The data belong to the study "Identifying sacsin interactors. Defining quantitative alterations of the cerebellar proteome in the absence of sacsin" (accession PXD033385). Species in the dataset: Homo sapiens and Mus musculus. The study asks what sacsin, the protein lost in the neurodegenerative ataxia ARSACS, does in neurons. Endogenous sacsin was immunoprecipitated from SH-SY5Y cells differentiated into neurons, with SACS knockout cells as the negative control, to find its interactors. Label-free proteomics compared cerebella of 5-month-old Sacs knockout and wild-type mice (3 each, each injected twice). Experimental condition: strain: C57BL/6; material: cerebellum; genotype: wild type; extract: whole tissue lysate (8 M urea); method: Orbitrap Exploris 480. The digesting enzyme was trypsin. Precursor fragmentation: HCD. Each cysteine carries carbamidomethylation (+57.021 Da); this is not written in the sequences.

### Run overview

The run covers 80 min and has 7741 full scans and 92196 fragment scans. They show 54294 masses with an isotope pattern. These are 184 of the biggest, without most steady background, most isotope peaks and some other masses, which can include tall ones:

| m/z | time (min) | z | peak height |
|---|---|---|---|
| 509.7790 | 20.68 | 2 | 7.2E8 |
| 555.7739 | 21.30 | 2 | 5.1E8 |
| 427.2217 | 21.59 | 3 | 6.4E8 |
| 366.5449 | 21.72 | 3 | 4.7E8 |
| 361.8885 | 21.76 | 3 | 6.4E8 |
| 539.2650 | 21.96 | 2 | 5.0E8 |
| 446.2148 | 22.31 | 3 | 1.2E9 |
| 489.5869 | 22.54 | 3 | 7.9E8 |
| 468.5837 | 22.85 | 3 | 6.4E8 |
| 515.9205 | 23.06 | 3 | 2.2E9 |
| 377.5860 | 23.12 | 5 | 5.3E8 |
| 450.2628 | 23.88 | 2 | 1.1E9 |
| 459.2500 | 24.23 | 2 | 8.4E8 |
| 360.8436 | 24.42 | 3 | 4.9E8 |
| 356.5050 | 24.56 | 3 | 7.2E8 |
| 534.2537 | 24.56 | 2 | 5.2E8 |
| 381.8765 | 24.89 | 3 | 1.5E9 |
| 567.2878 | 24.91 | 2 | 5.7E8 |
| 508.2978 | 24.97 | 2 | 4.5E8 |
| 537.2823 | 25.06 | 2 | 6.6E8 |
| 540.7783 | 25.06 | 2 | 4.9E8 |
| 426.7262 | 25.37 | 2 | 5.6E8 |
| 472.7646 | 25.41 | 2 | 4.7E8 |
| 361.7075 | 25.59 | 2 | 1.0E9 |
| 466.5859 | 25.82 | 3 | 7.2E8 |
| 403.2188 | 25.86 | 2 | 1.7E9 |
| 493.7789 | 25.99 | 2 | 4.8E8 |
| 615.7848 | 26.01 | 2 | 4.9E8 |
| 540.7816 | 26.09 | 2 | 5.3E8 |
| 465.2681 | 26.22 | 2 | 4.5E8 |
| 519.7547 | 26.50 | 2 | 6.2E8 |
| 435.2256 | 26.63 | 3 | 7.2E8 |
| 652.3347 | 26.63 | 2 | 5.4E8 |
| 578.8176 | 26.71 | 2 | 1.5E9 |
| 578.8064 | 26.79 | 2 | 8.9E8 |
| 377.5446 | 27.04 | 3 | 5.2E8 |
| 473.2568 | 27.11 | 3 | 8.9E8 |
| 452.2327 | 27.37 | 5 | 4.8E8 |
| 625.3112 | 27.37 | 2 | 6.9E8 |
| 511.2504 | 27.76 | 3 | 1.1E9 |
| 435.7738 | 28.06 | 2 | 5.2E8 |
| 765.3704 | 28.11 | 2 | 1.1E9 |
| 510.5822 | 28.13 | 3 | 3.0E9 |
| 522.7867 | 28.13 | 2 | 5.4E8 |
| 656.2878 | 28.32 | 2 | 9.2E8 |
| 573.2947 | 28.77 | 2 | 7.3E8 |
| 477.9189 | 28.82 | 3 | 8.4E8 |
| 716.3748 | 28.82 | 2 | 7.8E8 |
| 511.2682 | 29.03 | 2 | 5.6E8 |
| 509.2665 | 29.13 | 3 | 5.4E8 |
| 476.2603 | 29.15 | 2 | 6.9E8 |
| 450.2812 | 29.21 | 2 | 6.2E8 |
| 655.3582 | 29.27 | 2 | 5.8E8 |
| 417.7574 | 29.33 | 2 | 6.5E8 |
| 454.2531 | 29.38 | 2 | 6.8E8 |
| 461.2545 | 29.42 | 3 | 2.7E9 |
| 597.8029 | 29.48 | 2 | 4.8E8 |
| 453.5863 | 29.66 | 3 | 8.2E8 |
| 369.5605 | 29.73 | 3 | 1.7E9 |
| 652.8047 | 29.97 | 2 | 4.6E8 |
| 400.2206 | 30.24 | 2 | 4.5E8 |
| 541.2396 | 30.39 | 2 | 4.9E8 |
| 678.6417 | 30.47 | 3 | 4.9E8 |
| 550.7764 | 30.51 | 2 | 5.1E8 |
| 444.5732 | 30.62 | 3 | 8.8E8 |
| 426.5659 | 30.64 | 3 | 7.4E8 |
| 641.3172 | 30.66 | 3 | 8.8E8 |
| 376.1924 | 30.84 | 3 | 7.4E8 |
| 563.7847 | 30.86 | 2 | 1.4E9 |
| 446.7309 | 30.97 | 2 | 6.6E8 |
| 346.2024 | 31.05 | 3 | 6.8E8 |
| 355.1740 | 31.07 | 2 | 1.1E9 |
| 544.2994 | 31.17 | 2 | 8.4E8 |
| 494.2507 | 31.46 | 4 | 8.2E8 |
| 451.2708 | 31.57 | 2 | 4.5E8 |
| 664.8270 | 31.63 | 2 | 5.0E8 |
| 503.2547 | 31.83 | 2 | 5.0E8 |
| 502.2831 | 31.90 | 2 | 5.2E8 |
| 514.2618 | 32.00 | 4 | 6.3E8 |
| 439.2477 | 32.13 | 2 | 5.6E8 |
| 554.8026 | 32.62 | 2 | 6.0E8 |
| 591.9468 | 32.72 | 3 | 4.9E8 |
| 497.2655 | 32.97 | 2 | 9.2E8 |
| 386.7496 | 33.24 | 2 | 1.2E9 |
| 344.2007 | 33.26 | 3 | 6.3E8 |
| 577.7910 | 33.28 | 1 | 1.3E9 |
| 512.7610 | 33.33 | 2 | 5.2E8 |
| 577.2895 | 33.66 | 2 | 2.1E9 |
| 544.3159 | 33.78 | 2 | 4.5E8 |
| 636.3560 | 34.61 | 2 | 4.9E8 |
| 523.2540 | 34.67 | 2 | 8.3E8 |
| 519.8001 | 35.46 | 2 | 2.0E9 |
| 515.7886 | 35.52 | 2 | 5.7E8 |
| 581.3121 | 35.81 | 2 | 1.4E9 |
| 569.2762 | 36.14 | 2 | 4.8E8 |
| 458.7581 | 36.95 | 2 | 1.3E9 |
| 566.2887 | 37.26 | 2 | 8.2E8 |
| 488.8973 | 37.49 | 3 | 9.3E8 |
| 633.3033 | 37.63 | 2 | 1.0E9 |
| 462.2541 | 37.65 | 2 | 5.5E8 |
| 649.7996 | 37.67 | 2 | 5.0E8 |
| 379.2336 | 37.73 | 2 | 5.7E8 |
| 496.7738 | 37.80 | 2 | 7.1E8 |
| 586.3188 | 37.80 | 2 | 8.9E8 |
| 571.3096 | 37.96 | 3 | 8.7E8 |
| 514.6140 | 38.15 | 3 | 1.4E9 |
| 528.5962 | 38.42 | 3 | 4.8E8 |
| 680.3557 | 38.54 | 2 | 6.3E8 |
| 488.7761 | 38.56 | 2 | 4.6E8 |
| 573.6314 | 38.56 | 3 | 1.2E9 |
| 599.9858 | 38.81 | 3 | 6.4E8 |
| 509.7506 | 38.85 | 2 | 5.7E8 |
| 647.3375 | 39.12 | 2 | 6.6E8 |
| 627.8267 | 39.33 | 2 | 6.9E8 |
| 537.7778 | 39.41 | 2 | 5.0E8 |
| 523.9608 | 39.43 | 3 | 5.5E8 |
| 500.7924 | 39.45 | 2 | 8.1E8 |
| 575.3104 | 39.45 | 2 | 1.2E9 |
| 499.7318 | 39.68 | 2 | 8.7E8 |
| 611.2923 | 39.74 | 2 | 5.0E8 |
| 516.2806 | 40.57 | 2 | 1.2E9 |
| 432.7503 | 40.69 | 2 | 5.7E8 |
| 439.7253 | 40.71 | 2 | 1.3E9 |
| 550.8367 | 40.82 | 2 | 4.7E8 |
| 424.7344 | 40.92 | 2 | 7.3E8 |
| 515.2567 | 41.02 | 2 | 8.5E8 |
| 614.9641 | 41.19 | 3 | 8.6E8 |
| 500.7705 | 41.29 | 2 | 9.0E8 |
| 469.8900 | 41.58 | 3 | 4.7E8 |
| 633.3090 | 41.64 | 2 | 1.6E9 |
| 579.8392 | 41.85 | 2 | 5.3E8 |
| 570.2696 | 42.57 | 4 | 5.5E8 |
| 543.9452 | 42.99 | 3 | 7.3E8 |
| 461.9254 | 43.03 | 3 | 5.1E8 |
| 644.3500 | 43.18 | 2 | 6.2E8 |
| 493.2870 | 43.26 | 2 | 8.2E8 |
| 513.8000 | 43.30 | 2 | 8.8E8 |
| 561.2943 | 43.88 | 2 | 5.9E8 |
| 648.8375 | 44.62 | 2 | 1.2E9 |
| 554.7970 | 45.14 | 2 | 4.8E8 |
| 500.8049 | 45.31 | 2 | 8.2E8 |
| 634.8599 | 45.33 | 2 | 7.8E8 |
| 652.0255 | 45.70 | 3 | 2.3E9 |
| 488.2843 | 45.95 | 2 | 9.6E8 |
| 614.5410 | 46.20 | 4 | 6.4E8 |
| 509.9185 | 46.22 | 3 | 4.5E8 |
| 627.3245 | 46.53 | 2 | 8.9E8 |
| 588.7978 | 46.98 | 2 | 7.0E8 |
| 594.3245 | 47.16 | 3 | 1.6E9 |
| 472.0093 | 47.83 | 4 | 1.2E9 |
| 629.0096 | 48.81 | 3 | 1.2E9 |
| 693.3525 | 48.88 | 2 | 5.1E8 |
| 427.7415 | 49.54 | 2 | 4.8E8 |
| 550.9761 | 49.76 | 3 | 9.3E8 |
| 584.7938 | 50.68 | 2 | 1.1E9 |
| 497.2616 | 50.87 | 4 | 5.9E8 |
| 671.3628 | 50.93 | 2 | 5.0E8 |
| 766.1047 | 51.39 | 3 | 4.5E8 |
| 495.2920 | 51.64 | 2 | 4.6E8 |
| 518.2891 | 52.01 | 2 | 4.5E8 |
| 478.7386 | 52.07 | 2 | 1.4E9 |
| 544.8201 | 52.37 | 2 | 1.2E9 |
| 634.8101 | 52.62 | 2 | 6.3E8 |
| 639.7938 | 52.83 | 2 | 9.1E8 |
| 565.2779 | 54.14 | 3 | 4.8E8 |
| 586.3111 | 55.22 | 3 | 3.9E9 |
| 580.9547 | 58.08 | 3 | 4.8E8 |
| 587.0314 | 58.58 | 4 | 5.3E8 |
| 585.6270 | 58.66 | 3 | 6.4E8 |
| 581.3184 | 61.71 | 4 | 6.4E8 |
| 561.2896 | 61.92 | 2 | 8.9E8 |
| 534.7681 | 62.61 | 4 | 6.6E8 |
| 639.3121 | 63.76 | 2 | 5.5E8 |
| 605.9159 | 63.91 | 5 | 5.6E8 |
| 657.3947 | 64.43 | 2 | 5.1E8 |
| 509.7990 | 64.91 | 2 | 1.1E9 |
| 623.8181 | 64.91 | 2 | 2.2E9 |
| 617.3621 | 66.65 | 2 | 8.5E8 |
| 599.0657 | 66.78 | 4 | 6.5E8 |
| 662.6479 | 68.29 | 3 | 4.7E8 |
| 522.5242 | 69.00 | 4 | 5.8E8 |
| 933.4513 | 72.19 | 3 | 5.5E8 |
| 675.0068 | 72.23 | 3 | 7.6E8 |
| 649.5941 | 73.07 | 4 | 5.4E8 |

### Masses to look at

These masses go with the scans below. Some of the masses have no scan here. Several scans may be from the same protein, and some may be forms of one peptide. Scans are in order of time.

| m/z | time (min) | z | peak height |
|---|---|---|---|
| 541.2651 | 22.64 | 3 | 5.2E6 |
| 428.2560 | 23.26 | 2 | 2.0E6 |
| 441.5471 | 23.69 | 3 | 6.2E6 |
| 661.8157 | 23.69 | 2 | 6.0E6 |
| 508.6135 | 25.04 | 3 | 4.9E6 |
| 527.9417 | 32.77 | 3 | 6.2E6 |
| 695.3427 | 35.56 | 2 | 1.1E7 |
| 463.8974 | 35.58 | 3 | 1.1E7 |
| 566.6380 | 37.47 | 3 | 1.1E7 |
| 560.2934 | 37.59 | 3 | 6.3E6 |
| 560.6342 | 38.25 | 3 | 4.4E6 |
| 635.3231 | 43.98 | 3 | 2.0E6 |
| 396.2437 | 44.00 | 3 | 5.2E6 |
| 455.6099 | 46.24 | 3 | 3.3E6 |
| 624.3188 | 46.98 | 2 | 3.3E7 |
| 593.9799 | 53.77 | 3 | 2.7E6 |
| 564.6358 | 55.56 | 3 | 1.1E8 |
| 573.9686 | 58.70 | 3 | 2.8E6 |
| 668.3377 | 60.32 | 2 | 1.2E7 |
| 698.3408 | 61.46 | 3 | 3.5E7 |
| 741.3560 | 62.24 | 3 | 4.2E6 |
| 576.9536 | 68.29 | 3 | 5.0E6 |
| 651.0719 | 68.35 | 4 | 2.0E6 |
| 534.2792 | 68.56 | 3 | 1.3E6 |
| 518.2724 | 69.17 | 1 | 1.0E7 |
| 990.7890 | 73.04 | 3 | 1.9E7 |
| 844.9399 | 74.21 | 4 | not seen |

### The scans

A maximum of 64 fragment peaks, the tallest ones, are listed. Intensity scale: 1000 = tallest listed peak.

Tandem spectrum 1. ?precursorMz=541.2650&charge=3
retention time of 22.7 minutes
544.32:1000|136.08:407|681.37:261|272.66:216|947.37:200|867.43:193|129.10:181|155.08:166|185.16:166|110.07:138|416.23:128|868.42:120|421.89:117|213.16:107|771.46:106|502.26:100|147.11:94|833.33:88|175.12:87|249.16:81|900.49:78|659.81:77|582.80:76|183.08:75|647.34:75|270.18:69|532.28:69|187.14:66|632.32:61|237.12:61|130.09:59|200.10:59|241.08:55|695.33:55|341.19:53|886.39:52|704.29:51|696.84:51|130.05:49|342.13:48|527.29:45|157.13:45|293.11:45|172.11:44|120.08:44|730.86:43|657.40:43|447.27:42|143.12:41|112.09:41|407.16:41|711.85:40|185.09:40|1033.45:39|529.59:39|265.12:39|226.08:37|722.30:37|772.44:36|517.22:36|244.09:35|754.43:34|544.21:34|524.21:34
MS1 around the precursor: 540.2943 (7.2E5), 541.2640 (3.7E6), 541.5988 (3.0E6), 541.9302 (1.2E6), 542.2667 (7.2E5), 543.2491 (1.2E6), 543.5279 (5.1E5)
Possible identities: {"QAEETYENIPGRSK": "confident, 99%"}
Fragment ions: 147.11 is y1; 447.27 is y4; 544.32 is y5; 272.66 is y5^2+; 657.40 is y6; 771.46 is y7; 900.49 is y8; 532.28 is y9^2+; 582.80 is y10^2+; 647.34 is y11^2+; 711.85 is y12^2+; 200.10 is b2; 722.30 is b6; 129.10 is y1-H2O; 130.09 is y1-NH3; 527.29 is y5-NH3; 754.43 is y7-NH3; 183.08 is b2-NH3; 704.29 is b6-H2O; 833.33 is b7-H2O; 947.37 is b8-H2O; 172.11 is a2; 155.08 is internal-PG; 226.08 is internal-EN-H2O; 237.12 is internal-TY-CO; 244.09 is internal-EN; 265.12 is internal-TY; 293.11 is internal-YE; 407.16 is internal-YEN; 112.09 is immonium R-NH3; 136.08 is immonium Y

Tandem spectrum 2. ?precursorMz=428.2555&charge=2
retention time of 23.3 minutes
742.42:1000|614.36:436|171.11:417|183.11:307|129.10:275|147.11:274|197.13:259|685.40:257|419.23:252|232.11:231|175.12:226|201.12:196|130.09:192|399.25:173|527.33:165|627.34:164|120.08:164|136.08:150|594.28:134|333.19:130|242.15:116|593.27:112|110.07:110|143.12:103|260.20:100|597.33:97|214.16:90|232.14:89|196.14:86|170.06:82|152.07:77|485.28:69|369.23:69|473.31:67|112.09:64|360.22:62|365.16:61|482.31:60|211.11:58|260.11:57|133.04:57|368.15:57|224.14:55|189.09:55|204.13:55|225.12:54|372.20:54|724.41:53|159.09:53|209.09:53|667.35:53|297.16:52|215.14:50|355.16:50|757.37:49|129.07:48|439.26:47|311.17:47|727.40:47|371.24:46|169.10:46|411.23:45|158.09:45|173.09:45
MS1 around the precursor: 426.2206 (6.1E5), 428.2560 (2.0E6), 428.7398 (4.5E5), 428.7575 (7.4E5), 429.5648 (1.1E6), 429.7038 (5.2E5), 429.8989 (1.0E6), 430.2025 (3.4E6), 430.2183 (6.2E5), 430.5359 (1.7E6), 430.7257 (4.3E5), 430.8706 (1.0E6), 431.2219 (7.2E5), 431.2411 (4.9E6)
Possible identities: {"IGASVGPVR": "confident, 99%"}
Fragment ions: 175.12 is y1; 371.24 is y3; 527.33 is y5; 614.36 is y6; 685.40 is y7; 742.42 is y8; 171.11 is b2; 242.15 is b3; 158.09 is y1-NH3; 411.23 is y4-NH3; 597.33 is y6-NH3; 724.41 is y8-H2O; 224.14 is b3-H2O; 311.17 is b4-H2O; 143.12 is a2; 214.16 is a3; 112.09 is immonium R-NH3

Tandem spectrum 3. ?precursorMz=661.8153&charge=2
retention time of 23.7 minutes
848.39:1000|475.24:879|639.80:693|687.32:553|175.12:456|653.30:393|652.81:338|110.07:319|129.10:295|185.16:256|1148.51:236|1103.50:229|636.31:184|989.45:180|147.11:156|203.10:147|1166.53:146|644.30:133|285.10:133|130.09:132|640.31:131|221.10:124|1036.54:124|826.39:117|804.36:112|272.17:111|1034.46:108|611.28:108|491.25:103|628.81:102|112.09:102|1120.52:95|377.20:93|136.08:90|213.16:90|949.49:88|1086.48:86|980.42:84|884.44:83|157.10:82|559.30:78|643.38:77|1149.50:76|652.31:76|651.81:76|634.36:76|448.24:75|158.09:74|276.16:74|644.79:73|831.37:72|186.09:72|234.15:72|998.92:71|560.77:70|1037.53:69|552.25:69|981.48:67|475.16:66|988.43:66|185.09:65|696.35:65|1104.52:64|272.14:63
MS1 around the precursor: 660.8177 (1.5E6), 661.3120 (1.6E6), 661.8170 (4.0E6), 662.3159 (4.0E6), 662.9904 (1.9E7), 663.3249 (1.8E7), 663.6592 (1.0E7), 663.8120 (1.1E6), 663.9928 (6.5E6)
Possible identities: {"TTNYRPDWNR": "confident, 99%"}
Fragment ions: 175.12 is y1; 475.24 is y3; 687.32 is y5; 1120.52 is y8; 560.77 is y8^2+; 203.10 is b2; 636.31 is b5; 848.39 is b7; 1034.46 is b8; 1148.51 is b9; 158.09 is y1-NH3; 272.14 is y2-NH3; 826.39 is y6-NH3; 989.45 is y7-NH3; 1103.50 is y8-NH3; 552.25 is y8-NH3^2+; 185.09 is b2-H2O; 652.81 is p-H2O^2+; 653.30 is p-NH3^2+; 112.09 is immonium R-NH3; 136.08 is immonium Y

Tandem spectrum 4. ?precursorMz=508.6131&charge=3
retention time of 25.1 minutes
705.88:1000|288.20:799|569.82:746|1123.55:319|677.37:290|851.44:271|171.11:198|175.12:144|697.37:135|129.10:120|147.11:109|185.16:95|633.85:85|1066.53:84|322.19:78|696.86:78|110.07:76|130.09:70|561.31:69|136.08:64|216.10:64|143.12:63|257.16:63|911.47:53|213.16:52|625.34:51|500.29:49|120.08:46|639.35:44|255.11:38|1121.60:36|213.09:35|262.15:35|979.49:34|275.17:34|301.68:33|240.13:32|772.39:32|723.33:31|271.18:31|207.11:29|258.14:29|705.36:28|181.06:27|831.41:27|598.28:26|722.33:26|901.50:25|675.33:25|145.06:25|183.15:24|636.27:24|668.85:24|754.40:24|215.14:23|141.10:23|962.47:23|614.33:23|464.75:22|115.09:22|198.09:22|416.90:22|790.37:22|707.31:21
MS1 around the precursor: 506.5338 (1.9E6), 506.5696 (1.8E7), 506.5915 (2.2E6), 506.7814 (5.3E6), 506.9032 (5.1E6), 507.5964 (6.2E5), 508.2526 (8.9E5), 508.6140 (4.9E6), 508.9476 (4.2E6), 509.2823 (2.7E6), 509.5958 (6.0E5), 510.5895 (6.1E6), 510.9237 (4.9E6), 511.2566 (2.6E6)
Possible identities: {"LGSQPIRASNPDLR": "confident, 99%"}
Fragment ions: 175.12 is y1; 288.20 is y2; 500.29 is y4; 614.33 is y5; 772.39 is y7; 464.75 is y8^2+; 569.82 is y10^2+; 633.85 is y11^2+; 677.37 is y12^2+; 705.88 is y13^2+; 171.11 is b2; 258.14 is b3; 1121.60 is b11; 561.31 is b11^2+; 271.18 is y2-NH3; 911.47 is y8-NH3; 668.85 is y12-NH3^2+; 696.86 is y13-H2O^2+; 697.37 is y13-NH3^2+; 240.13 is b3-H2O; 143.12 is a2; 145.06 is internal-GS; 198.09 is internal-SQ-H2O; 213.09 is internal-PD; 216.10 is internal-SQ; 639.35 is internal-PIRASN

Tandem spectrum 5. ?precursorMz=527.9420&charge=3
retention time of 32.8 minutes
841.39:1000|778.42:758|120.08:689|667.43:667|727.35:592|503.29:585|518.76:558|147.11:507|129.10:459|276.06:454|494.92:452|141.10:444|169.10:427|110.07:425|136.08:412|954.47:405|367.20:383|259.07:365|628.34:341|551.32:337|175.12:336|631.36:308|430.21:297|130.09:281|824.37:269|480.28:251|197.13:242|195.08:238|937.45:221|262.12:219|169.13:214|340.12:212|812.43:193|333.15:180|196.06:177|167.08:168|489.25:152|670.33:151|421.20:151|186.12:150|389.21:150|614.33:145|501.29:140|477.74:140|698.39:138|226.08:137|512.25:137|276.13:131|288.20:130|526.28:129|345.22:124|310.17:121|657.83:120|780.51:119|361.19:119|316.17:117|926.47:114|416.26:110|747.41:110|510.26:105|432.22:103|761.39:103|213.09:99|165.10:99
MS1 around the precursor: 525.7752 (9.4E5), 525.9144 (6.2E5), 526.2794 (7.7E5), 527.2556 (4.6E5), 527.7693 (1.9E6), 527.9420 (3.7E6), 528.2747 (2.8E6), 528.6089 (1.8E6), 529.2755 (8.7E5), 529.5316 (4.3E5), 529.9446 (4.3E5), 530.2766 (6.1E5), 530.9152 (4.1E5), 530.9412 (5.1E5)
Possible identities: {"VPAFNVINGGSHAGNK": "confident, 99%"}
Fragment ions: 147.11 is y1; 389.21 is y4; 526.28 is y5; 670.33 is y7; 727.35 is y8; 841.39 is y9; 421.20 is y9^2+; 954.47 is y10; 477.74 is y10^2+; 657.83 is y13^2+; 494.92 is y15^3+; 197.13 is b2; 628.34 is b6; 129.10 is y1-H2O; 130.09 is y1-NH3; 824.37 is y9-NH3; 937.45 is y10-NH3; 518.76 is y11-NH3^2+; 512.25 is b5-NH3; 169.13 is a2; 316.17 is internal-PAF; 333.15 is internal-AFN; 361.19 is internal-FNV; 430.21 is internal-PAFN; 432.22 is internal-AFNV; 110.07 is immonium H; 120.08 is immonium F

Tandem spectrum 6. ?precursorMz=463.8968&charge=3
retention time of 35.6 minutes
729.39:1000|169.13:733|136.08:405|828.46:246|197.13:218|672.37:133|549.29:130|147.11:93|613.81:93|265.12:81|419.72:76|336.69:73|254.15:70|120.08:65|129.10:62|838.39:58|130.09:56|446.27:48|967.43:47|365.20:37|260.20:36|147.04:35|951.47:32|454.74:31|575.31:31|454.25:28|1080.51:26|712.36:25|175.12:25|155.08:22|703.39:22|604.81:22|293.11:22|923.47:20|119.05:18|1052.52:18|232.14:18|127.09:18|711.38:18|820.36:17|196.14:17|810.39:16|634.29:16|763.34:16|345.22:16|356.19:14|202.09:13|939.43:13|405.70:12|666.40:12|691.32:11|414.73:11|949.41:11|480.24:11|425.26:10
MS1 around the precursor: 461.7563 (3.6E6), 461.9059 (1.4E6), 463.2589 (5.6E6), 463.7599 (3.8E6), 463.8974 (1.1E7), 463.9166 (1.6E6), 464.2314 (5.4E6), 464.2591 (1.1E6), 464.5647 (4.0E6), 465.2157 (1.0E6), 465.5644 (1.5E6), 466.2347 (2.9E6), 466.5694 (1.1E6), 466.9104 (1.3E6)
Possible identities: {"YEAQRYDGFLK": "probable, 90%"}
Fragment ions: 147.11 is y1; 260.20 is y2; 549.29 is y9^2+; 613.81 is y10^2+; 293.11 is b2; 129.10 is y1-H2O; 130.09 is y1-NH3; 446.27 is y4-H2O; 604.81 is y10-H2O^2+; 265.12 is a2; 120.08 is immonium F; 136.08 is immonium Y

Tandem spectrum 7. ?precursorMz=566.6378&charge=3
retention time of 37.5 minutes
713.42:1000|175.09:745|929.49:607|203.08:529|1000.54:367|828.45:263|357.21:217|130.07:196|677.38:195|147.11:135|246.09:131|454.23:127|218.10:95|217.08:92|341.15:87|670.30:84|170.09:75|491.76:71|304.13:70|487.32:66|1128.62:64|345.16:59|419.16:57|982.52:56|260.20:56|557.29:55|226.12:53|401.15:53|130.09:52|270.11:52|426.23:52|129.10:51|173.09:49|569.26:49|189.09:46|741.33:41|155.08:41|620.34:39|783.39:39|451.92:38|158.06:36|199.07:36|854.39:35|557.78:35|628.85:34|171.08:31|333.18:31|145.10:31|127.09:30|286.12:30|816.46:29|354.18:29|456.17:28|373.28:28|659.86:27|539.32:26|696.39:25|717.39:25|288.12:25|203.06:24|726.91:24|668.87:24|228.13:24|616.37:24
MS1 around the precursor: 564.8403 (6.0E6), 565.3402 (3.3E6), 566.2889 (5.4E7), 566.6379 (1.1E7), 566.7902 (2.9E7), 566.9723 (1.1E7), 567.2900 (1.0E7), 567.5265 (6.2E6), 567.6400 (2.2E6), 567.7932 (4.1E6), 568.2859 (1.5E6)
Possible identities: {"NMVPQQALVIRDGEK": "confident, 99%"}
Fragment ions: 147.11 is y1; 333.18 is y3; 717.39 is y6; 816.46 is y7; 628.85 is y11^2+; 677.38 is y12^2+; 451.92 is y12^3+; 726.91 is y13^2+; 246.09 is b2; 345.16 is b3; 129.10 is y1-H2O; 130.09 is y1-NH3; 130.07 is y2-NH3^2+; 620.34 is y11-NH3^2+; 668.87 is y12-NH3^2+; 218.10 is a2
Apparently also in the isolation window: MATDPENIIK (2+), giving 203.08 is b2; 260.20 is y2; 304.13 is b3; 373.28 is y3; 419.16 is b4; 487.32 is y4; 616.37 is y5; 713.42 is y6; 828.45 is y7; 929.49 is y8; 1000.54 is y9

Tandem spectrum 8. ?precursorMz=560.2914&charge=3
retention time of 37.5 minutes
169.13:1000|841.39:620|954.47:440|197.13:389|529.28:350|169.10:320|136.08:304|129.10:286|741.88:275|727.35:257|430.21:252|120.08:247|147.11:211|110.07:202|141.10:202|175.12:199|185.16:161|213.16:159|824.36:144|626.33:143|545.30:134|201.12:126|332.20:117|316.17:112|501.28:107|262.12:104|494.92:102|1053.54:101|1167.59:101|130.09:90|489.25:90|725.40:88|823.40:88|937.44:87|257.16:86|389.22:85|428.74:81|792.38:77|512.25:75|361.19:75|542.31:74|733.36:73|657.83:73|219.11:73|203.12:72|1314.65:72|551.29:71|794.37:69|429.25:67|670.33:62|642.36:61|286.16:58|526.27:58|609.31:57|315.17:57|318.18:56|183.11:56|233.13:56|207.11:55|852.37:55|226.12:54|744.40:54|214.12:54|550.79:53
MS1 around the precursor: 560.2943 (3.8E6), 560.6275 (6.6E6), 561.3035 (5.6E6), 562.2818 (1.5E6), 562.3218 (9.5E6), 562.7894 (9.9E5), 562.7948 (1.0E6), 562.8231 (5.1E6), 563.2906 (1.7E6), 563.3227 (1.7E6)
Against scan 5, the neutral mass is about 97.05 Da heavier. Recurring here: scan 5's y4, y5, y7, y8, y9, y10, y13^2+ and y15^3+. Moved by the same mass: that scan's b6 to 725.40 (b7 here).
Possible identities: {"PVPAFNVINGGSHAGNK": "confident, 99%"}
Fragment ions: 147.11 is y1; 318.18 is y3; 389.22 is y4; 526.27 is y5; 670.33 is y7; 727.35 is y8; 841.39 is y9; 954.47 is y10; 1053.54 is y11; 1167.59 is y12; 1314.65 is y13; 657.83 is y13^2+; 741.88 is y15^2+; 494.92 is y15^3+; 197.13 is b2; 626.33 is b6; 725.40 is b7; 129.10 is y1-H2O; 130.09 is y1-NH3; 824.36 is y9-NH3; 937.44 is y10-NH3; 733.36 is y15-NH3^2+; 609.31 is b6-NH3; 169.13 is a2; 141.10 is internal-PA-CO; 169.10 is internal-PA; 185.16 is internal-VI-CO; 213.16 is internal-VI; 214.12 is internal-NV; 219.11 is internal-AF; 262.12 is internal-FN; 316.17 is internal-PAF; 361.19 is internal-FNV; 430.21 is internal-PAFN; 529.28 is internal-PAFNV; 642.36 is internal-PAFNVI; 110.07 is immonium H; 120.08 is immonium F

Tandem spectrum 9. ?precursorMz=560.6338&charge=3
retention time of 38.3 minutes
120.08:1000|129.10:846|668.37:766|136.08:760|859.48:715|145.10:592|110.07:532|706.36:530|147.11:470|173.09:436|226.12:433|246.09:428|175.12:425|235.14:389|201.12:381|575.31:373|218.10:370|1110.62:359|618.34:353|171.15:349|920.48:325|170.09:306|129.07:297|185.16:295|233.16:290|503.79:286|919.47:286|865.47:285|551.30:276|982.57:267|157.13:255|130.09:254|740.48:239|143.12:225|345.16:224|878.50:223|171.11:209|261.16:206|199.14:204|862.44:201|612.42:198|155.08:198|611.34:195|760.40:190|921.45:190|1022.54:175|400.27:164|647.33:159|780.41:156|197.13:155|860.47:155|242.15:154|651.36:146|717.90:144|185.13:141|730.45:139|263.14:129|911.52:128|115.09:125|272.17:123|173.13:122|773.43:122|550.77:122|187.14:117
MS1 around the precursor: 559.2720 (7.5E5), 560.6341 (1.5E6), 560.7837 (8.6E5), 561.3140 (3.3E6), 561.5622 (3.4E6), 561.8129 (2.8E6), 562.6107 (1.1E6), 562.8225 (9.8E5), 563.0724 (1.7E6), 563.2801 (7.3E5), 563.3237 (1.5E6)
Possible identities: {"NMVPQQALVIRD[-18.0106]GEK": "unlikely, 20%", "NMVPQQALVIRDGE[-18.0106]K": "unlikely, 15%"}
Fragment ions for the leading candidate: 147.11 is y1; 911.52 is y8; 982.57 is y9; 1110.62 is y10; 668.37 is y12^2+; 717.90 is y13^2+; 246.09 is b2; 345.16 is b3; 129.10 is y1-H2O; 130.09 is y1-NH3; 611.34 is y11-NH3^2+; 218.10 is a2

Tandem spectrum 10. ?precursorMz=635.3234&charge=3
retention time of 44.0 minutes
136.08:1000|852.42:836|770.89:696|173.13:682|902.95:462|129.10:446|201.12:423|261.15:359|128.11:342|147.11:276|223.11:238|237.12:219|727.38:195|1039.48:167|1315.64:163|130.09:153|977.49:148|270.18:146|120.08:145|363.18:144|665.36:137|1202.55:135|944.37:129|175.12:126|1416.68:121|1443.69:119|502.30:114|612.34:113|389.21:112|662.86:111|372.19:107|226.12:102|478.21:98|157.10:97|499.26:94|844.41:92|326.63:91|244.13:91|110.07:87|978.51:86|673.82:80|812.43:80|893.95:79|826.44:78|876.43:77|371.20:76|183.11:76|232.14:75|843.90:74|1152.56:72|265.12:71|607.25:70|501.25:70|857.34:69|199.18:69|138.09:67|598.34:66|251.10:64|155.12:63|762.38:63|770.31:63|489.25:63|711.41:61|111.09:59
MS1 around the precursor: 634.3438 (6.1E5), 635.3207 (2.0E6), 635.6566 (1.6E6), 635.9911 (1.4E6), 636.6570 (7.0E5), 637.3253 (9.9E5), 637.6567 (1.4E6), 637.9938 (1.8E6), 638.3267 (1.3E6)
Possible identities: {"VTYSEENRIFYLQNK": "confident, 99%"}
Fragment ions: 147.11 is y1; 261.15 is y2; 389.21 is y3; 502.30 is y4; 665.36 is y5; 812.43 is y6; 598.34 is y9^2+; 662.86 is y10^2+; 727.38 is y11^2+; 770.89 is y12^2+; 852.42 is y13^2+; 902.95 is y14^2+; 201.12 is b2; 129.10 is y1-H2O; 130.09 is y1-NH3; 244.13 is y2-NH3; 371.20 is y3-H2O; 372.19 is y3-NH3; 762.38 is y12-NH3^2+; 843.90 is y13-NH3^2+; 893.95 is y14-H2O^2+; 183.11 is b2-H2O; 173.13 is a2; 223.11 is internal-YS-CO; 237.12 is internal-TY-CO; 251.10 is internal-YS; 265.12 is internal-TY; 120.08 is immonium F; 136.08 is immonium Y; 844.41 is y13-NH3^2+ iso1

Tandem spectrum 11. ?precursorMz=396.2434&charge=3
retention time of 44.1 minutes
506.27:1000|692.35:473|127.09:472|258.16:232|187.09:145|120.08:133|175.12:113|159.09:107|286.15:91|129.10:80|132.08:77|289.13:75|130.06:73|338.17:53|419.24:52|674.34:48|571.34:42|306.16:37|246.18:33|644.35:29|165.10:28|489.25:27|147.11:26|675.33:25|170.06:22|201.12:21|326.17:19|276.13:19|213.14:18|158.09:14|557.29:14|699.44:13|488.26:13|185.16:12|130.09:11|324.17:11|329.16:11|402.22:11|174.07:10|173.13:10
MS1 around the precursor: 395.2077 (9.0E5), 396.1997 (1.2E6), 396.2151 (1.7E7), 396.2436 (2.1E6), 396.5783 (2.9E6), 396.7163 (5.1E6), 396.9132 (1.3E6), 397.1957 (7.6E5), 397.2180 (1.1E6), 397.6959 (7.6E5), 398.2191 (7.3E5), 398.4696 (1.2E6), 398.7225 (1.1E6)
Possible identities: {"FQVLKPLDVK": "probable, 90%"}
Fragment ions: 147.11 is y1; 246.18 is y2; 571.34 is y5; 699.44 is y6; 276.13 is b2; 129.10 is y1-H2O; 130.09 is y1-NH3; 120.08 is immonium F

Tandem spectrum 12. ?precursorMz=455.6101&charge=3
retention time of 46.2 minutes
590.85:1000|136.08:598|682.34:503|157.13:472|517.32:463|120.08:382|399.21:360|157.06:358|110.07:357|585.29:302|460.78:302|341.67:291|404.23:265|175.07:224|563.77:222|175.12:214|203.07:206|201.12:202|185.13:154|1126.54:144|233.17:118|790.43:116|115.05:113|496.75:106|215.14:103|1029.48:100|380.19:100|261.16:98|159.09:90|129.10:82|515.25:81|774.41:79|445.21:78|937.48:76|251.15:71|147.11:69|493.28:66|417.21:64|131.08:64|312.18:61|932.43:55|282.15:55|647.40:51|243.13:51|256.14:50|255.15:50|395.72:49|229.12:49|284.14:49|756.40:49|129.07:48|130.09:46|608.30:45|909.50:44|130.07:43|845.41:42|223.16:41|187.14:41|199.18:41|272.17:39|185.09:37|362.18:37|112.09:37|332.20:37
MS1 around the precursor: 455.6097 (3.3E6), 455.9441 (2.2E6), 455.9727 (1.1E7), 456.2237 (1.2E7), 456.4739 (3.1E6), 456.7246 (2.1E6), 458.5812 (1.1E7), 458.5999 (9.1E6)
Possible identities: {"ALFLIPRNPAPR": "confident, 99%"}
Fragment ions: 175.12 is y1; 272.17 is y2; 404.23 is y7^2+; 460.78 is y8^2+; 517.32 is y9^2+; 590.85 is y10^2+; 647.40 is y11^2+; 185.13 is b2; 332.20 is b3; 255.15 is y2-NH3; 790.43 is y7-NH3; 395.72 is y7-NH3^2+; 157.13 is a2; 380.19 is internal-NPAP; 112.09 is immonium R-NH3; 120.08 is immonium F

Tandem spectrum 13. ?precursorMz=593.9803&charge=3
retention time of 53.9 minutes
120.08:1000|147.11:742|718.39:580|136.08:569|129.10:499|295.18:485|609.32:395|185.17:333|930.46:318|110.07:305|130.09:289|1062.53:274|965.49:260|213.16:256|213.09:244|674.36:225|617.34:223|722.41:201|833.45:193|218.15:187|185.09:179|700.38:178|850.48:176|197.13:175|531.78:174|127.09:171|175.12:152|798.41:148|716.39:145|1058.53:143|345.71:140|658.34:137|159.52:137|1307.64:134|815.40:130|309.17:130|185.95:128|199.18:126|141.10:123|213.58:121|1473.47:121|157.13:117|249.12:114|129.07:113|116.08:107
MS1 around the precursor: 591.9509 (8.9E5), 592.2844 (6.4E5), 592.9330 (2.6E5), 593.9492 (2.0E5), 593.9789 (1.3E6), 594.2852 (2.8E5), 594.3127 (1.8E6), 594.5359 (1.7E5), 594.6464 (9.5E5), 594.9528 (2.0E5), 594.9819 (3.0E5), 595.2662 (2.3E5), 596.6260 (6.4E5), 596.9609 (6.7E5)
Possible identities: {"PSRYITPDQLADLYK": "confident, 99%"}
Fragment ions: 147.11 is y1; 609.32 is y5; 722.41 is y6; 850.48 is y7; 965.49 is y8; 1062.53 is y9; 531.78 is y9^2+; 798.41 is y13^2+; 185.09 is b2; 617.34 is b5; 309.17 is b5^2+; 718.39 is b6; 930.46 is b8; 1058.53 is b9; 129.10 is y1-H2O; 130.09 is y1-NH3; 833.45 is y7-NH3; 700.38 is b6-H2O; 213.09 is internal-PD; 136.08 is immonium Y

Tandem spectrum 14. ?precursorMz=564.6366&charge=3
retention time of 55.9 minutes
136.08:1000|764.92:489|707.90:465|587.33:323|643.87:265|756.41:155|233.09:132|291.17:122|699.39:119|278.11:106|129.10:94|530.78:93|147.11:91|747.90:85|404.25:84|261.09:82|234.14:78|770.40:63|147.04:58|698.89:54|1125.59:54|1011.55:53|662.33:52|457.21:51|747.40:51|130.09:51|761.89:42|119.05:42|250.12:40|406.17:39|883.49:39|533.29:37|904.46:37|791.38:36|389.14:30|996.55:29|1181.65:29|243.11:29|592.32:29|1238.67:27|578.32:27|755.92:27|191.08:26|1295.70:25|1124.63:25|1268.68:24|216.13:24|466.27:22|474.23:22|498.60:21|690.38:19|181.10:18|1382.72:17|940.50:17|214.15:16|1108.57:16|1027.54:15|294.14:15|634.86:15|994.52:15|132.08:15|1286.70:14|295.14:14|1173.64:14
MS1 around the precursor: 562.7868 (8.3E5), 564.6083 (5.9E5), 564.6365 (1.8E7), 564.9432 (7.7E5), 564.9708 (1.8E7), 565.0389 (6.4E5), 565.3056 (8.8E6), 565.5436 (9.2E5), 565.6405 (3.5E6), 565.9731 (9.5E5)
Possible identities: {"YNQLLRIEEELGSK": "possible, 50%", "YNQILRIEEELGSK": "possible, 50%"}
Fragment ions for the leading candidate: 147.11 is y1; 234.14 is y2; 291.17 is y3; 404.25 is y4; 533.29 is y5; 662.33 is y6; 791.38 is y7; 904.46 is y8; 530.78 is y9^2+; 1173.64 is y10; 587.33 is y10^2+; 643.87 is y11^2+; 707.90 is y12^2+; 764.92 is y13^2+; 278.11 is b2; 406.17 is b3; 129.10 is y1-H2O; 130.09 is y1-NH3; 216.13 is y2-H2O; 578.32 is y10-H2O^2+; 634.86 is y11-H2O^2+; 698.89 is y12-H2O^2+; 699.39 is y12-NH3^2+; 755.92 is y13-H2O^2+; 756.41 is y13-NH3^2+; 261.09 is b2-NH3; 389.14 is b3-NH3; 250.12 is a2; 243.11 is internal-NQ; 136.08 is immonium Y

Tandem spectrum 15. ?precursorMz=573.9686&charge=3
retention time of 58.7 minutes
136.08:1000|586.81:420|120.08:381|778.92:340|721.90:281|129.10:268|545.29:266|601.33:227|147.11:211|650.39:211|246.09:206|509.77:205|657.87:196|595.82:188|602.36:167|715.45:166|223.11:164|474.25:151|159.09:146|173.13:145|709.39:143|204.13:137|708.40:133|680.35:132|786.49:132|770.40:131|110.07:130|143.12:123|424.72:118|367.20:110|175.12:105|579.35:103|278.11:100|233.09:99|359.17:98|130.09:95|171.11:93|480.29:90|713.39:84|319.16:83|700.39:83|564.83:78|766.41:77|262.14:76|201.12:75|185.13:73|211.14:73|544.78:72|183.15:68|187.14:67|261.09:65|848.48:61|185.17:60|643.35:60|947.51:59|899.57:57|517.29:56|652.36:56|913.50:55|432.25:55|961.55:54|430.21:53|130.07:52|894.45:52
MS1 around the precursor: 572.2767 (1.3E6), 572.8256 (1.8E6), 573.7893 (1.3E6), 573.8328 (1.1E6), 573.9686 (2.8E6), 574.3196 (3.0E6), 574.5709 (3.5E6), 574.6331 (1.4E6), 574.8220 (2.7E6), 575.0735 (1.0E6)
Possible identities: {"YNQLLRIEEELGS[+27.9949]K": "possible, 45%", "YNQILRIEEELGS[+27.9949]K": "possible, 45%"}
Fragment ions for the leading candidate: 147.11 is y1; 262.14 is y2; 319.16 is y3; 432.25 is y4; 544.78 is y9^2+; 601.33 is y10^2+; 657.87 is y11^2+; 721.90 is y12^2+; 778.92 is y13^2+; 278.11 is b2; 129.10 is y1-H2O; 130.09 is y1-NH3; 713.39 is y12-NH3^2+; 770.40 is y13-NH3^2+; 261.09 is b2-NH3; 136.08 is immonium Y

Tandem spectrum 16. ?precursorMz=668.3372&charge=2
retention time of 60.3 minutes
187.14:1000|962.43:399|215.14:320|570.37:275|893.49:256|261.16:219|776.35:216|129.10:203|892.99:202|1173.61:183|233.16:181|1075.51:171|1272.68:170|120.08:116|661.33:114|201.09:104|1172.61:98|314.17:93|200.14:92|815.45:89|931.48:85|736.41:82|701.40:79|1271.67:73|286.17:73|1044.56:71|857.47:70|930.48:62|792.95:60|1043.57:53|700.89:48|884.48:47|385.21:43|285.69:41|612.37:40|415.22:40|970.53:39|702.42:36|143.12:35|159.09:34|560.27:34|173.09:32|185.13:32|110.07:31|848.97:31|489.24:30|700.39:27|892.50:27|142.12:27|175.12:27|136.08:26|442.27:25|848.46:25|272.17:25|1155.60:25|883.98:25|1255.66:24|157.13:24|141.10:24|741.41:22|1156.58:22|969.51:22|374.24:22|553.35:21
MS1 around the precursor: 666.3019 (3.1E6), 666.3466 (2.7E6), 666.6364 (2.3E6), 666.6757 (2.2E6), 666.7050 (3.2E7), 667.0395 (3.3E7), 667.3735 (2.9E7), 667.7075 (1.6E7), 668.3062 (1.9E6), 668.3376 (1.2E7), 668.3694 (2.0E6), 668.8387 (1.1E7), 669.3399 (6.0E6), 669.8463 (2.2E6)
Possible identities: {"FLIWDTAGQER": "confident, 99%"}
Fragment ions: 175.12 is y1; 489.24 is y4; 560.27 is y5; 661.33 is y6; 776.35 is y7; 962.43 is y8; 1075.51 is y9; 261.16 is b2; 374.24 is b3; 233.16 is a2; 120.08 is immonium F; 159.09 is immonium W

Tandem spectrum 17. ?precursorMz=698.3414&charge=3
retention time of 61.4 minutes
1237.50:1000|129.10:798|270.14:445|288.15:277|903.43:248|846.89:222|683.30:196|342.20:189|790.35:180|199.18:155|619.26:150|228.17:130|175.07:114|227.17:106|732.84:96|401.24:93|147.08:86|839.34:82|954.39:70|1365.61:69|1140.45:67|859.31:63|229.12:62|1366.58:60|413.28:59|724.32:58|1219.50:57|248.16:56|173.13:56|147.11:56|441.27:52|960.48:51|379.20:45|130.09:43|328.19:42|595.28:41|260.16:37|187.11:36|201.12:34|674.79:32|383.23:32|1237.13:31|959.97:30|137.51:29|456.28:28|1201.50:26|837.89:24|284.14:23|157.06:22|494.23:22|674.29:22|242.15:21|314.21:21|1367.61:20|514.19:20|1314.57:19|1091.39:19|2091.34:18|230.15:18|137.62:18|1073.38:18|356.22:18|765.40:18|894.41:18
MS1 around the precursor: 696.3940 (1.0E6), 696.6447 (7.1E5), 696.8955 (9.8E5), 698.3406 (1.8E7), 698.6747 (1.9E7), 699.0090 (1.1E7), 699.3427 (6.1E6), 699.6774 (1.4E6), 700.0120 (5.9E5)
Possible identities: {"SSILLDVKPWDDETDMTK": "confident, 99%"}
Fragment ions: 147.11 is y1; 248.16 is y2; 379.20 is y3; 494.23 is y4; 595.28 is y5; 724.32 is y6; 839.34 is y7; 1140.45 is y9; 1237.50 is y10; 619.26 is y10^2+; 1365.61 is y11; 683.30 is y11^2+; 732.84 is y12^2+; 790.35 is y13^2+; 846.89 is y14^2+; 903.43 is y15^2+; 959.97 is y16^2+; 175.07 is b2; 288.15 is b3; 401.24 is b4; 129.10 is y1-H2O; 130.09 is y1-NH3; 230.15 is y2-H2O; 1219.50 is y10-H2O; 674.29 is y11-H2O^2+; 674.79 is y11-NH3^2+; 837.89 is y14-H2O^2+; 157.06 is b2-H2O; 270.14 is b3-H2O; 383.23 is b4-H2O; 147.08 is a2; 260.16 is a3; 173.13 is internal-SI-CO; 199.18 is internal-IL-CO; 201.12 is internal-SI; 227.17 is internal-IL; 228.17 is internal-VK; 229.12 is internal-LD; 284.14 is internal-PW; 314.21 is internal-SIL; 328.19 is internal-LDV; 342.20 is internal-LLD; 441.27 is internal-LLDV; 456.28 is internal-LDVK; 514.19 is internal-PWDD; 960.48 is y16^2+ iso1

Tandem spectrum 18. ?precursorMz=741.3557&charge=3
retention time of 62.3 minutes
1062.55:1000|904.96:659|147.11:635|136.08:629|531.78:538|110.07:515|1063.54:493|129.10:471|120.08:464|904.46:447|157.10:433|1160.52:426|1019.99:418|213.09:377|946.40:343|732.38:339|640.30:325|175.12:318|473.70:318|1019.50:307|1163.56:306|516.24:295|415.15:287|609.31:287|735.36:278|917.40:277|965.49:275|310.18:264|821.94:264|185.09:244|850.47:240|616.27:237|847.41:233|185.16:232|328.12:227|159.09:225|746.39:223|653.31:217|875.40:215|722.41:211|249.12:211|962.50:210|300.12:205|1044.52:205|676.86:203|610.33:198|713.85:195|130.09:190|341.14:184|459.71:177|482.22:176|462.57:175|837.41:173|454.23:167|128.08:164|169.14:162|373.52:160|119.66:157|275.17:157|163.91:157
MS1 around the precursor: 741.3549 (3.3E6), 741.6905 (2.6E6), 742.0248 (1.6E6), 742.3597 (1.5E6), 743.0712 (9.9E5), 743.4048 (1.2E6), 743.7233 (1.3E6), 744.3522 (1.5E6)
Relative to scan 13, the neutral mass is about 442.13 Da heavier. Recurring here: that scan's y1, y5, y6, y7, y8, y9 and y9^2+. Moved by the same mass: scan 13's b6 to 1160.52 (b10 here).
Possible identities: {"SPDDPS[+27.9949]RYITPDQLADLYK": "likely, 80%", "SPDDPSRYIT[+27.9949]PDQLADLYK": "unlikely, 5%"}
Fragment ions for the leading candidate: 147.11 is y1; 310.18 is y2; 609.31 is y5; 722.41 is y6; 850.47 is y7; 965.49 is y8; 1062.55 is y9; 531.78 is y9^2+; 904.46 is y15^2+; 1019.50 is y17^2+; 185.09 is b2; 300.12 is b3; 415.15 is b4; 946.40 is b8; 473.70 is b8^2+; 1160.52 is b10; 129.10 is y1-H2O; 130.09 is y1-NH3; 1044.52 is y9-H2O; 157.10 is a2; 735.36 is p-H2O^3+; 213.09 is internal-PD; 328.12 is internal-PDD; 640.30 is internal-PDQLAD; 746.39 is internal-PS[+27.9949]RYIT; 136.08 is immonium Y; 904.96 is y15^2+ iso1

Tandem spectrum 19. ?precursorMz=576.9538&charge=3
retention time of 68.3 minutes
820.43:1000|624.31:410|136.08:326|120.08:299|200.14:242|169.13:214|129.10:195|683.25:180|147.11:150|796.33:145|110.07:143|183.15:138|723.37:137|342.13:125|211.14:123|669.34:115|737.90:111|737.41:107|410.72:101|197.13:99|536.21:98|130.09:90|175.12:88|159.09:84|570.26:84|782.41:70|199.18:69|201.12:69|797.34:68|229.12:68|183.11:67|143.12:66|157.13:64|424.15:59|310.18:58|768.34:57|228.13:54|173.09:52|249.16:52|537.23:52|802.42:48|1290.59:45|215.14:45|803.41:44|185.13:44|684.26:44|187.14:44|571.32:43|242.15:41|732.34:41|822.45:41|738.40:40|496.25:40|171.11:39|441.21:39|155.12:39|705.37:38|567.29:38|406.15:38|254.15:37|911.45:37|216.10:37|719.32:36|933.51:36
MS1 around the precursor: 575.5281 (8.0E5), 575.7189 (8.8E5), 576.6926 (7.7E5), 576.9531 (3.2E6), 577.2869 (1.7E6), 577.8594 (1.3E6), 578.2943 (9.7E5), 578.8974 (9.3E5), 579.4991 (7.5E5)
Possible identities: {"MQEFM[+15.9949]ILPVGASSFR": "probable, 90%", "M[+15.9949]QEFMILPVGASSFR": "unlikely, 5%"}
Fragment ions for the leading candidate: 175.12 is y1; 496.25 is y4; 567.29 is y5; 624.31 is y6; 723.37 is y7; 820.43 is y8; 410.72 is y8^2+; 933.51 is y9; 536.21 is b4; 683.25 is b5; 796.33 is b6; 705.37 is y7-H2O; 802.42 is y8-H2O; 803.41 is y8-NH3; 732.34 is b6-CH4SO; 768.34 is a6; 169.13 is internal-PV-CO; 183.15 is internal-LP-CO; 197.13 is internal-PV; 211.14 is internal-LP; 216.10 is internal-GAS; 228.13 is internal-VGA; 254.15 is internal-PVG; 424.15 is internal-EFM[+15.9949]; 537.23 is internal-EFM[+15.9949]I; 120.08 is immonium F

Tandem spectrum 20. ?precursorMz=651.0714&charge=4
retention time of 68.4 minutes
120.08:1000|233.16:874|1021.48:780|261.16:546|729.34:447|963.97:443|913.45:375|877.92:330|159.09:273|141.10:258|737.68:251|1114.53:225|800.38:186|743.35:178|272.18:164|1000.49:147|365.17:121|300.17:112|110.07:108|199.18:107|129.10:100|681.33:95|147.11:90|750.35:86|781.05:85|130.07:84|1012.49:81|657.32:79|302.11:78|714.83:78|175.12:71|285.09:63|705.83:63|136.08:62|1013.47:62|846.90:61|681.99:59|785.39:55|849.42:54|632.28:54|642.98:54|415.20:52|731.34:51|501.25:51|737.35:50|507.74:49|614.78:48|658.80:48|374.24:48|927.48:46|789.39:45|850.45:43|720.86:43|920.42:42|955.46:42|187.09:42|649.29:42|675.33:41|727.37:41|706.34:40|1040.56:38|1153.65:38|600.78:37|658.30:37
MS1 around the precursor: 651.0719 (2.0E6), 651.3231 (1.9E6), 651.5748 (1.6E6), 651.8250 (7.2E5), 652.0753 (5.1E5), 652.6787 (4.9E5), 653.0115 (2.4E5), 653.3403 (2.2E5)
Relative to scan 16, the neutral mass is about 1265.60 Da heavier. Shared peaks include scan 16's b2, b3 and y1.
Possible identities: {"FLIWDTAGQERFHSLAPMYYR": "confident, 99%"}
Fragment ions: 175.12 is y1; 501.25 is y3; 632.28 is y4; 729.34 is y5; 365.17 is y5^2+; 800.38 is y6; 913.45 is y7; 1000.49 is y8; 720.86 is y11^2+; 785.39 is y12^2+; 849.42 is y13^2+; 877.92 is y14^2+; 963.97 is y16^2+; 642.98 is y16^3+; 1021.48 is y17^2+; 681.33 is y17^3+; 1114.53 is y18^2+; 743.35 is y18^3+; 781.05 is y19^3+; 261.16 is b2; 374.24 is b3; 955.46 is y16-NH3^2+; 1012.49 is y17-H2O^2+; 233.16 is a2; 272.18 is internal-IW-CO; 300.17 is internal-IW; 302.11 is internal-WD; 415.20 is internal-IWD; 110.07 is immonium H; 120.08 is immonium F; 136.08 is immonium Y; 159.09 is immonium W

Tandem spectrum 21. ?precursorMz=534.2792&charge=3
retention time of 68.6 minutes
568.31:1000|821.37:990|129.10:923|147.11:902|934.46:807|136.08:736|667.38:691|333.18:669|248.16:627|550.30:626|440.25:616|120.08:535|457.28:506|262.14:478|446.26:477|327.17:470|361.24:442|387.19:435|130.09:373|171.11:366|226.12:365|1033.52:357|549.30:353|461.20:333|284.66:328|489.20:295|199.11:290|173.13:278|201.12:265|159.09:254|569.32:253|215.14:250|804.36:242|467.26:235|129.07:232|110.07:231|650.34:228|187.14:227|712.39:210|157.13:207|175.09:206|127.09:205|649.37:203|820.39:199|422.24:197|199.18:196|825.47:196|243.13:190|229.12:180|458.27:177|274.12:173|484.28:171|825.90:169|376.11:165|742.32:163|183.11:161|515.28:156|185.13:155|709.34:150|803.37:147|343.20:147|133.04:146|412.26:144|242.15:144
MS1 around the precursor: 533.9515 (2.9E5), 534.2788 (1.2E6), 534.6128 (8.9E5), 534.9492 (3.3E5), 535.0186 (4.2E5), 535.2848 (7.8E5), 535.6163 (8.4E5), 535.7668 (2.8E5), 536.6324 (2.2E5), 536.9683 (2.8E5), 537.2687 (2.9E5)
Possible identities: {"TPAGLQVLN[-17.0265]DYLADK": "likely, 70%"}
Fragment ions: 147.11 is y1; 262.14 is y2; 333.18 is y3; 446.26 is y4; 821.37 is y7; 934.46 is y8; 1033.52 is y9; 199.11 is b2; 327.17 is b4; 440.25 is b5; 568.31 is b6; 667.38 is b7; 129.10 is y1-H2O; 130.09 is y1-NH3; 422.24 is b5-H2O; 550.30 is b6-H2O; 649.37 is b7-H2O; 650.34 is b7-NH3; 171.11 is a2; 242.15 is a3; 412.26 is a5; 129.07 is internal-AG; 157.13 is internal-LA-CO; 185.13 is internal-LA; 226.12 is internal-PAG; 376.11 is internal-N[-17.0265]DY; 467.26 is internal-PAGLQ; 489.20 is internal-LN[-17.0265]DY; 136.08 is immonium Y

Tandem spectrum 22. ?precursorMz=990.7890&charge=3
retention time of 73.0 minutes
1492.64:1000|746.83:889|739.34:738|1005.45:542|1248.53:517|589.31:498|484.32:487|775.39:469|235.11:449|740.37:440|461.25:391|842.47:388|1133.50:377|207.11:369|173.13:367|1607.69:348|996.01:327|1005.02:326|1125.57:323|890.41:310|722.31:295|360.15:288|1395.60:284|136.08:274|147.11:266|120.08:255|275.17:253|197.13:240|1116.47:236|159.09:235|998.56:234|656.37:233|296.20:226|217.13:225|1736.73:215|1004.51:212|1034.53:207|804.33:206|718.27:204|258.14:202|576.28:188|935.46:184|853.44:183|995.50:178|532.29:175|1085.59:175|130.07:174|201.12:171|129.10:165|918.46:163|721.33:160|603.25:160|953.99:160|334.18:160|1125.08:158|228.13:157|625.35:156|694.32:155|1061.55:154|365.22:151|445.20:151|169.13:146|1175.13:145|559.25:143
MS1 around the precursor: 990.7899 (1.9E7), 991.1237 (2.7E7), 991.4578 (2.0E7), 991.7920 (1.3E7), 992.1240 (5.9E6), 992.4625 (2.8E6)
Possible identities: {"SFVQNYPVVSIEDPFDQDDWGAWQK": "confident, 99%"}
Fragment ions: 147.11 is y1; 275.17 is y2; 461.25 is y3; 532.29 is y4; 589.31 is y5; 775.39 is y6; 890.41 is y7; 1005.45 is y8; 1133.50 is y9; 1248.53 is y10; 1395.60 is y11; 1492.64 is y12; 746.83 is y12^2+; 1607.69 is y13; 804.33 is y13^2+; 1736.73 is y14; 235.11 is b2; 334.18 is b3; 576.28 is b5; 739.34 is b6; 935.46 is b8; 1034.53 is b9; 129.10 is y1-H2O; 258.14 is y2-NH3; 1116.47 is y9-NH3; 559.25 is b5-NH3; 721.33 is b6-H2O; 722.31 is b6-NH3; 207.11 is a2; 169.13 is internal-PV-CO; 173.13 is internal-SI-CO; 197.13 is internal-PV; 201.12 is internal-SI; 228.13 is internal-VQ; 296.20 is internal-PVV; 360.15 is internal-DPF; 445.20 is internal-SIED; 603.25 is internal-PFDQD; 718.27 is internal-PFDQDD; 120.08 is immonium F; 136.08 is immonium Y; 159.09 is immonium W

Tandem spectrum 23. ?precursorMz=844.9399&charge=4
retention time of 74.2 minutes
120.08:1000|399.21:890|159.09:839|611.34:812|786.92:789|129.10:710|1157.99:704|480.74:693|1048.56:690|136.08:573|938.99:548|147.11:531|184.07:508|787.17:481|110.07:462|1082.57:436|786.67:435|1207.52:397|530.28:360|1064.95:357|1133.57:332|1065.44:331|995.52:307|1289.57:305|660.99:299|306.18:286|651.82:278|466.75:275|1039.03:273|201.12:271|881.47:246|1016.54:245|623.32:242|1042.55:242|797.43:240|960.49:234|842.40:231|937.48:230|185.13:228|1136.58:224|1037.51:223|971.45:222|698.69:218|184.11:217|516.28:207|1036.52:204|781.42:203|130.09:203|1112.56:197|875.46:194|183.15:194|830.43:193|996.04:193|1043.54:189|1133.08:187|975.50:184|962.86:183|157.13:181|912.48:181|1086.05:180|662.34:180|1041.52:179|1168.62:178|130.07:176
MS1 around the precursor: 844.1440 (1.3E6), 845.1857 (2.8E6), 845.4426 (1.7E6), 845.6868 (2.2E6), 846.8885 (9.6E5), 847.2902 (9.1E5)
Possible identities: {"NPPVILYDEATSSLDSITEETILGAMRDVVK": "probable, 90%"}
Fragment ions: 147.11 is y1; 875.46 is y8; 781.42 is y14^2+; 881.47 is y16^2+; 938.99 is y17^2+; 995.52 is y18^2+; 1039.03 is y19^2+; 1082.57 is y20^2+; 1133.08 is y21^2+; 1168.62 is y22^2+; 912.48 is b8; 1041.52 is b9; 1112.56 is b10; 129.10 is y1-H2O; 130.09 is y1-NH3; 184.11 is a2; 136.08 is immonium Y

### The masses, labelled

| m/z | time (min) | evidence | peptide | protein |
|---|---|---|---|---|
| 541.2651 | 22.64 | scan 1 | QAEETYENIPGRSK | Ipo5 |
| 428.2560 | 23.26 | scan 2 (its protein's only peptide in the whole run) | IGASVGPVR | Pten (rests on one peptide) |
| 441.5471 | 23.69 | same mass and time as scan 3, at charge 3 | TTNYRPDWNR | Selenom |
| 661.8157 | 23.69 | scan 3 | TTNYRPDWNR | Selenom |
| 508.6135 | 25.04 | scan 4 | LGSQPIRASNPDLR | Tnik |
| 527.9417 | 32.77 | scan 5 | VPAFNVINGGSHAGNK | Eno1 (or a close relative) |
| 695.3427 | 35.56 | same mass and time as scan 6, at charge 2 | YEAQRYDGFLK | Abcb7 |
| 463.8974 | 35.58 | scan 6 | YEAQRYDGFLK | Abcb7 |
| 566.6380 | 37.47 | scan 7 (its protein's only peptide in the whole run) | NMVPQQALVIRDGEK | Atp1a4 (rests on one peptide) |
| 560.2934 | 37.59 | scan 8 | PVPAFNVINGGSHAGNK | Eno1 (or a close relative) |
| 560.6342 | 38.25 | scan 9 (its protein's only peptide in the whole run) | NMVPQQALVIRD[-18.0106]GEK (only a guess) | Atp1a4, if the peptide is right (rests on one peptide) |
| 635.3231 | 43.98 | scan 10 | VTYSEENRIFYLQNK | Slc14a1 |
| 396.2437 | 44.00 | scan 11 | FQVLKPLDVK | Trappc13 |
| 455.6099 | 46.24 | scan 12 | ALFLIPRNPAPR | Tnik |
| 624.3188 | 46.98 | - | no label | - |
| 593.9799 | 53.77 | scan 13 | PSRYITPDQLADLYK | Eno1 |
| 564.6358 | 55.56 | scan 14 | YNQLLRIEEELGSK (I or L uncertain) | Eno1 |
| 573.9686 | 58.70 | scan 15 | YNQLLRIEEELGS[+27.9949]K (I or L uncertain) | Eno1 |
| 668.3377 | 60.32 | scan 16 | FLIWDTAGQER | Rab31 (or a close relative) |
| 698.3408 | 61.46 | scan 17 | SSILLDVKPWDDETDMTK | Eef1b |
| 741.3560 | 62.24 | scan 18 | SPDDPS[+27.9949]RYITPDQLADLYK (site uncertain) | Eno1 |
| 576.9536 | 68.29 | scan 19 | MQEFM[+15.9949]ILPVGASSFR (site uncertain) | Eno1 |
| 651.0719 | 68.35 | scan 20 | FLIWDTAGQERFHSLAPMYYR | Rab31 |
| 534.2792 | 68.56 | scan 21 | TPAGLQVLN[-17.0265]DYLADK (uncertain) | Eef1b, if the peptide is right |
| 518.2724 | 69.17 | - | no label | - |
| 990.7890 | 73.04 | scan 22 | SFVQNYPVVSIEDPFDQDDWGAWQK | Eno1 |
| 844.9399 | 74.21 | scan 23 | NPPVILYDEATSSLDSITEETILGAMRDVVK | Abcb7 |

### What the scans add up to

- Scans 4 and 12: 2 peptides of Traf2 and NCK-interacting protein kinase (Tnik, P83510). These scans cover residues 241-252 and 670-683 of its 1323 residues.
- Scans 5, 8, 13, 14, 15, 18, 19 and 22: 7 peptides of Alpha-enolase (Eno1, P17182). These scans cover residues 146-162, 165-179, 263-306 and 407-420 of its 434 residues. 2 of the peptides could also come from a close relative.
- Scans 6 and 23: 2 peptides of Iron-sulfur clusters transporter ABCB7, mitochondrial (Abcb7, Q61102). These scans cover residues 351-361 and 626-656 of its 752 residues.
- Scans 16 and 20: 2 peptides of Ras-related protein Rab-31 (Rab31, Q921E2). These scans cover residues 57-77 of its 195 residues. 1 of the peptides could also come from a close relative.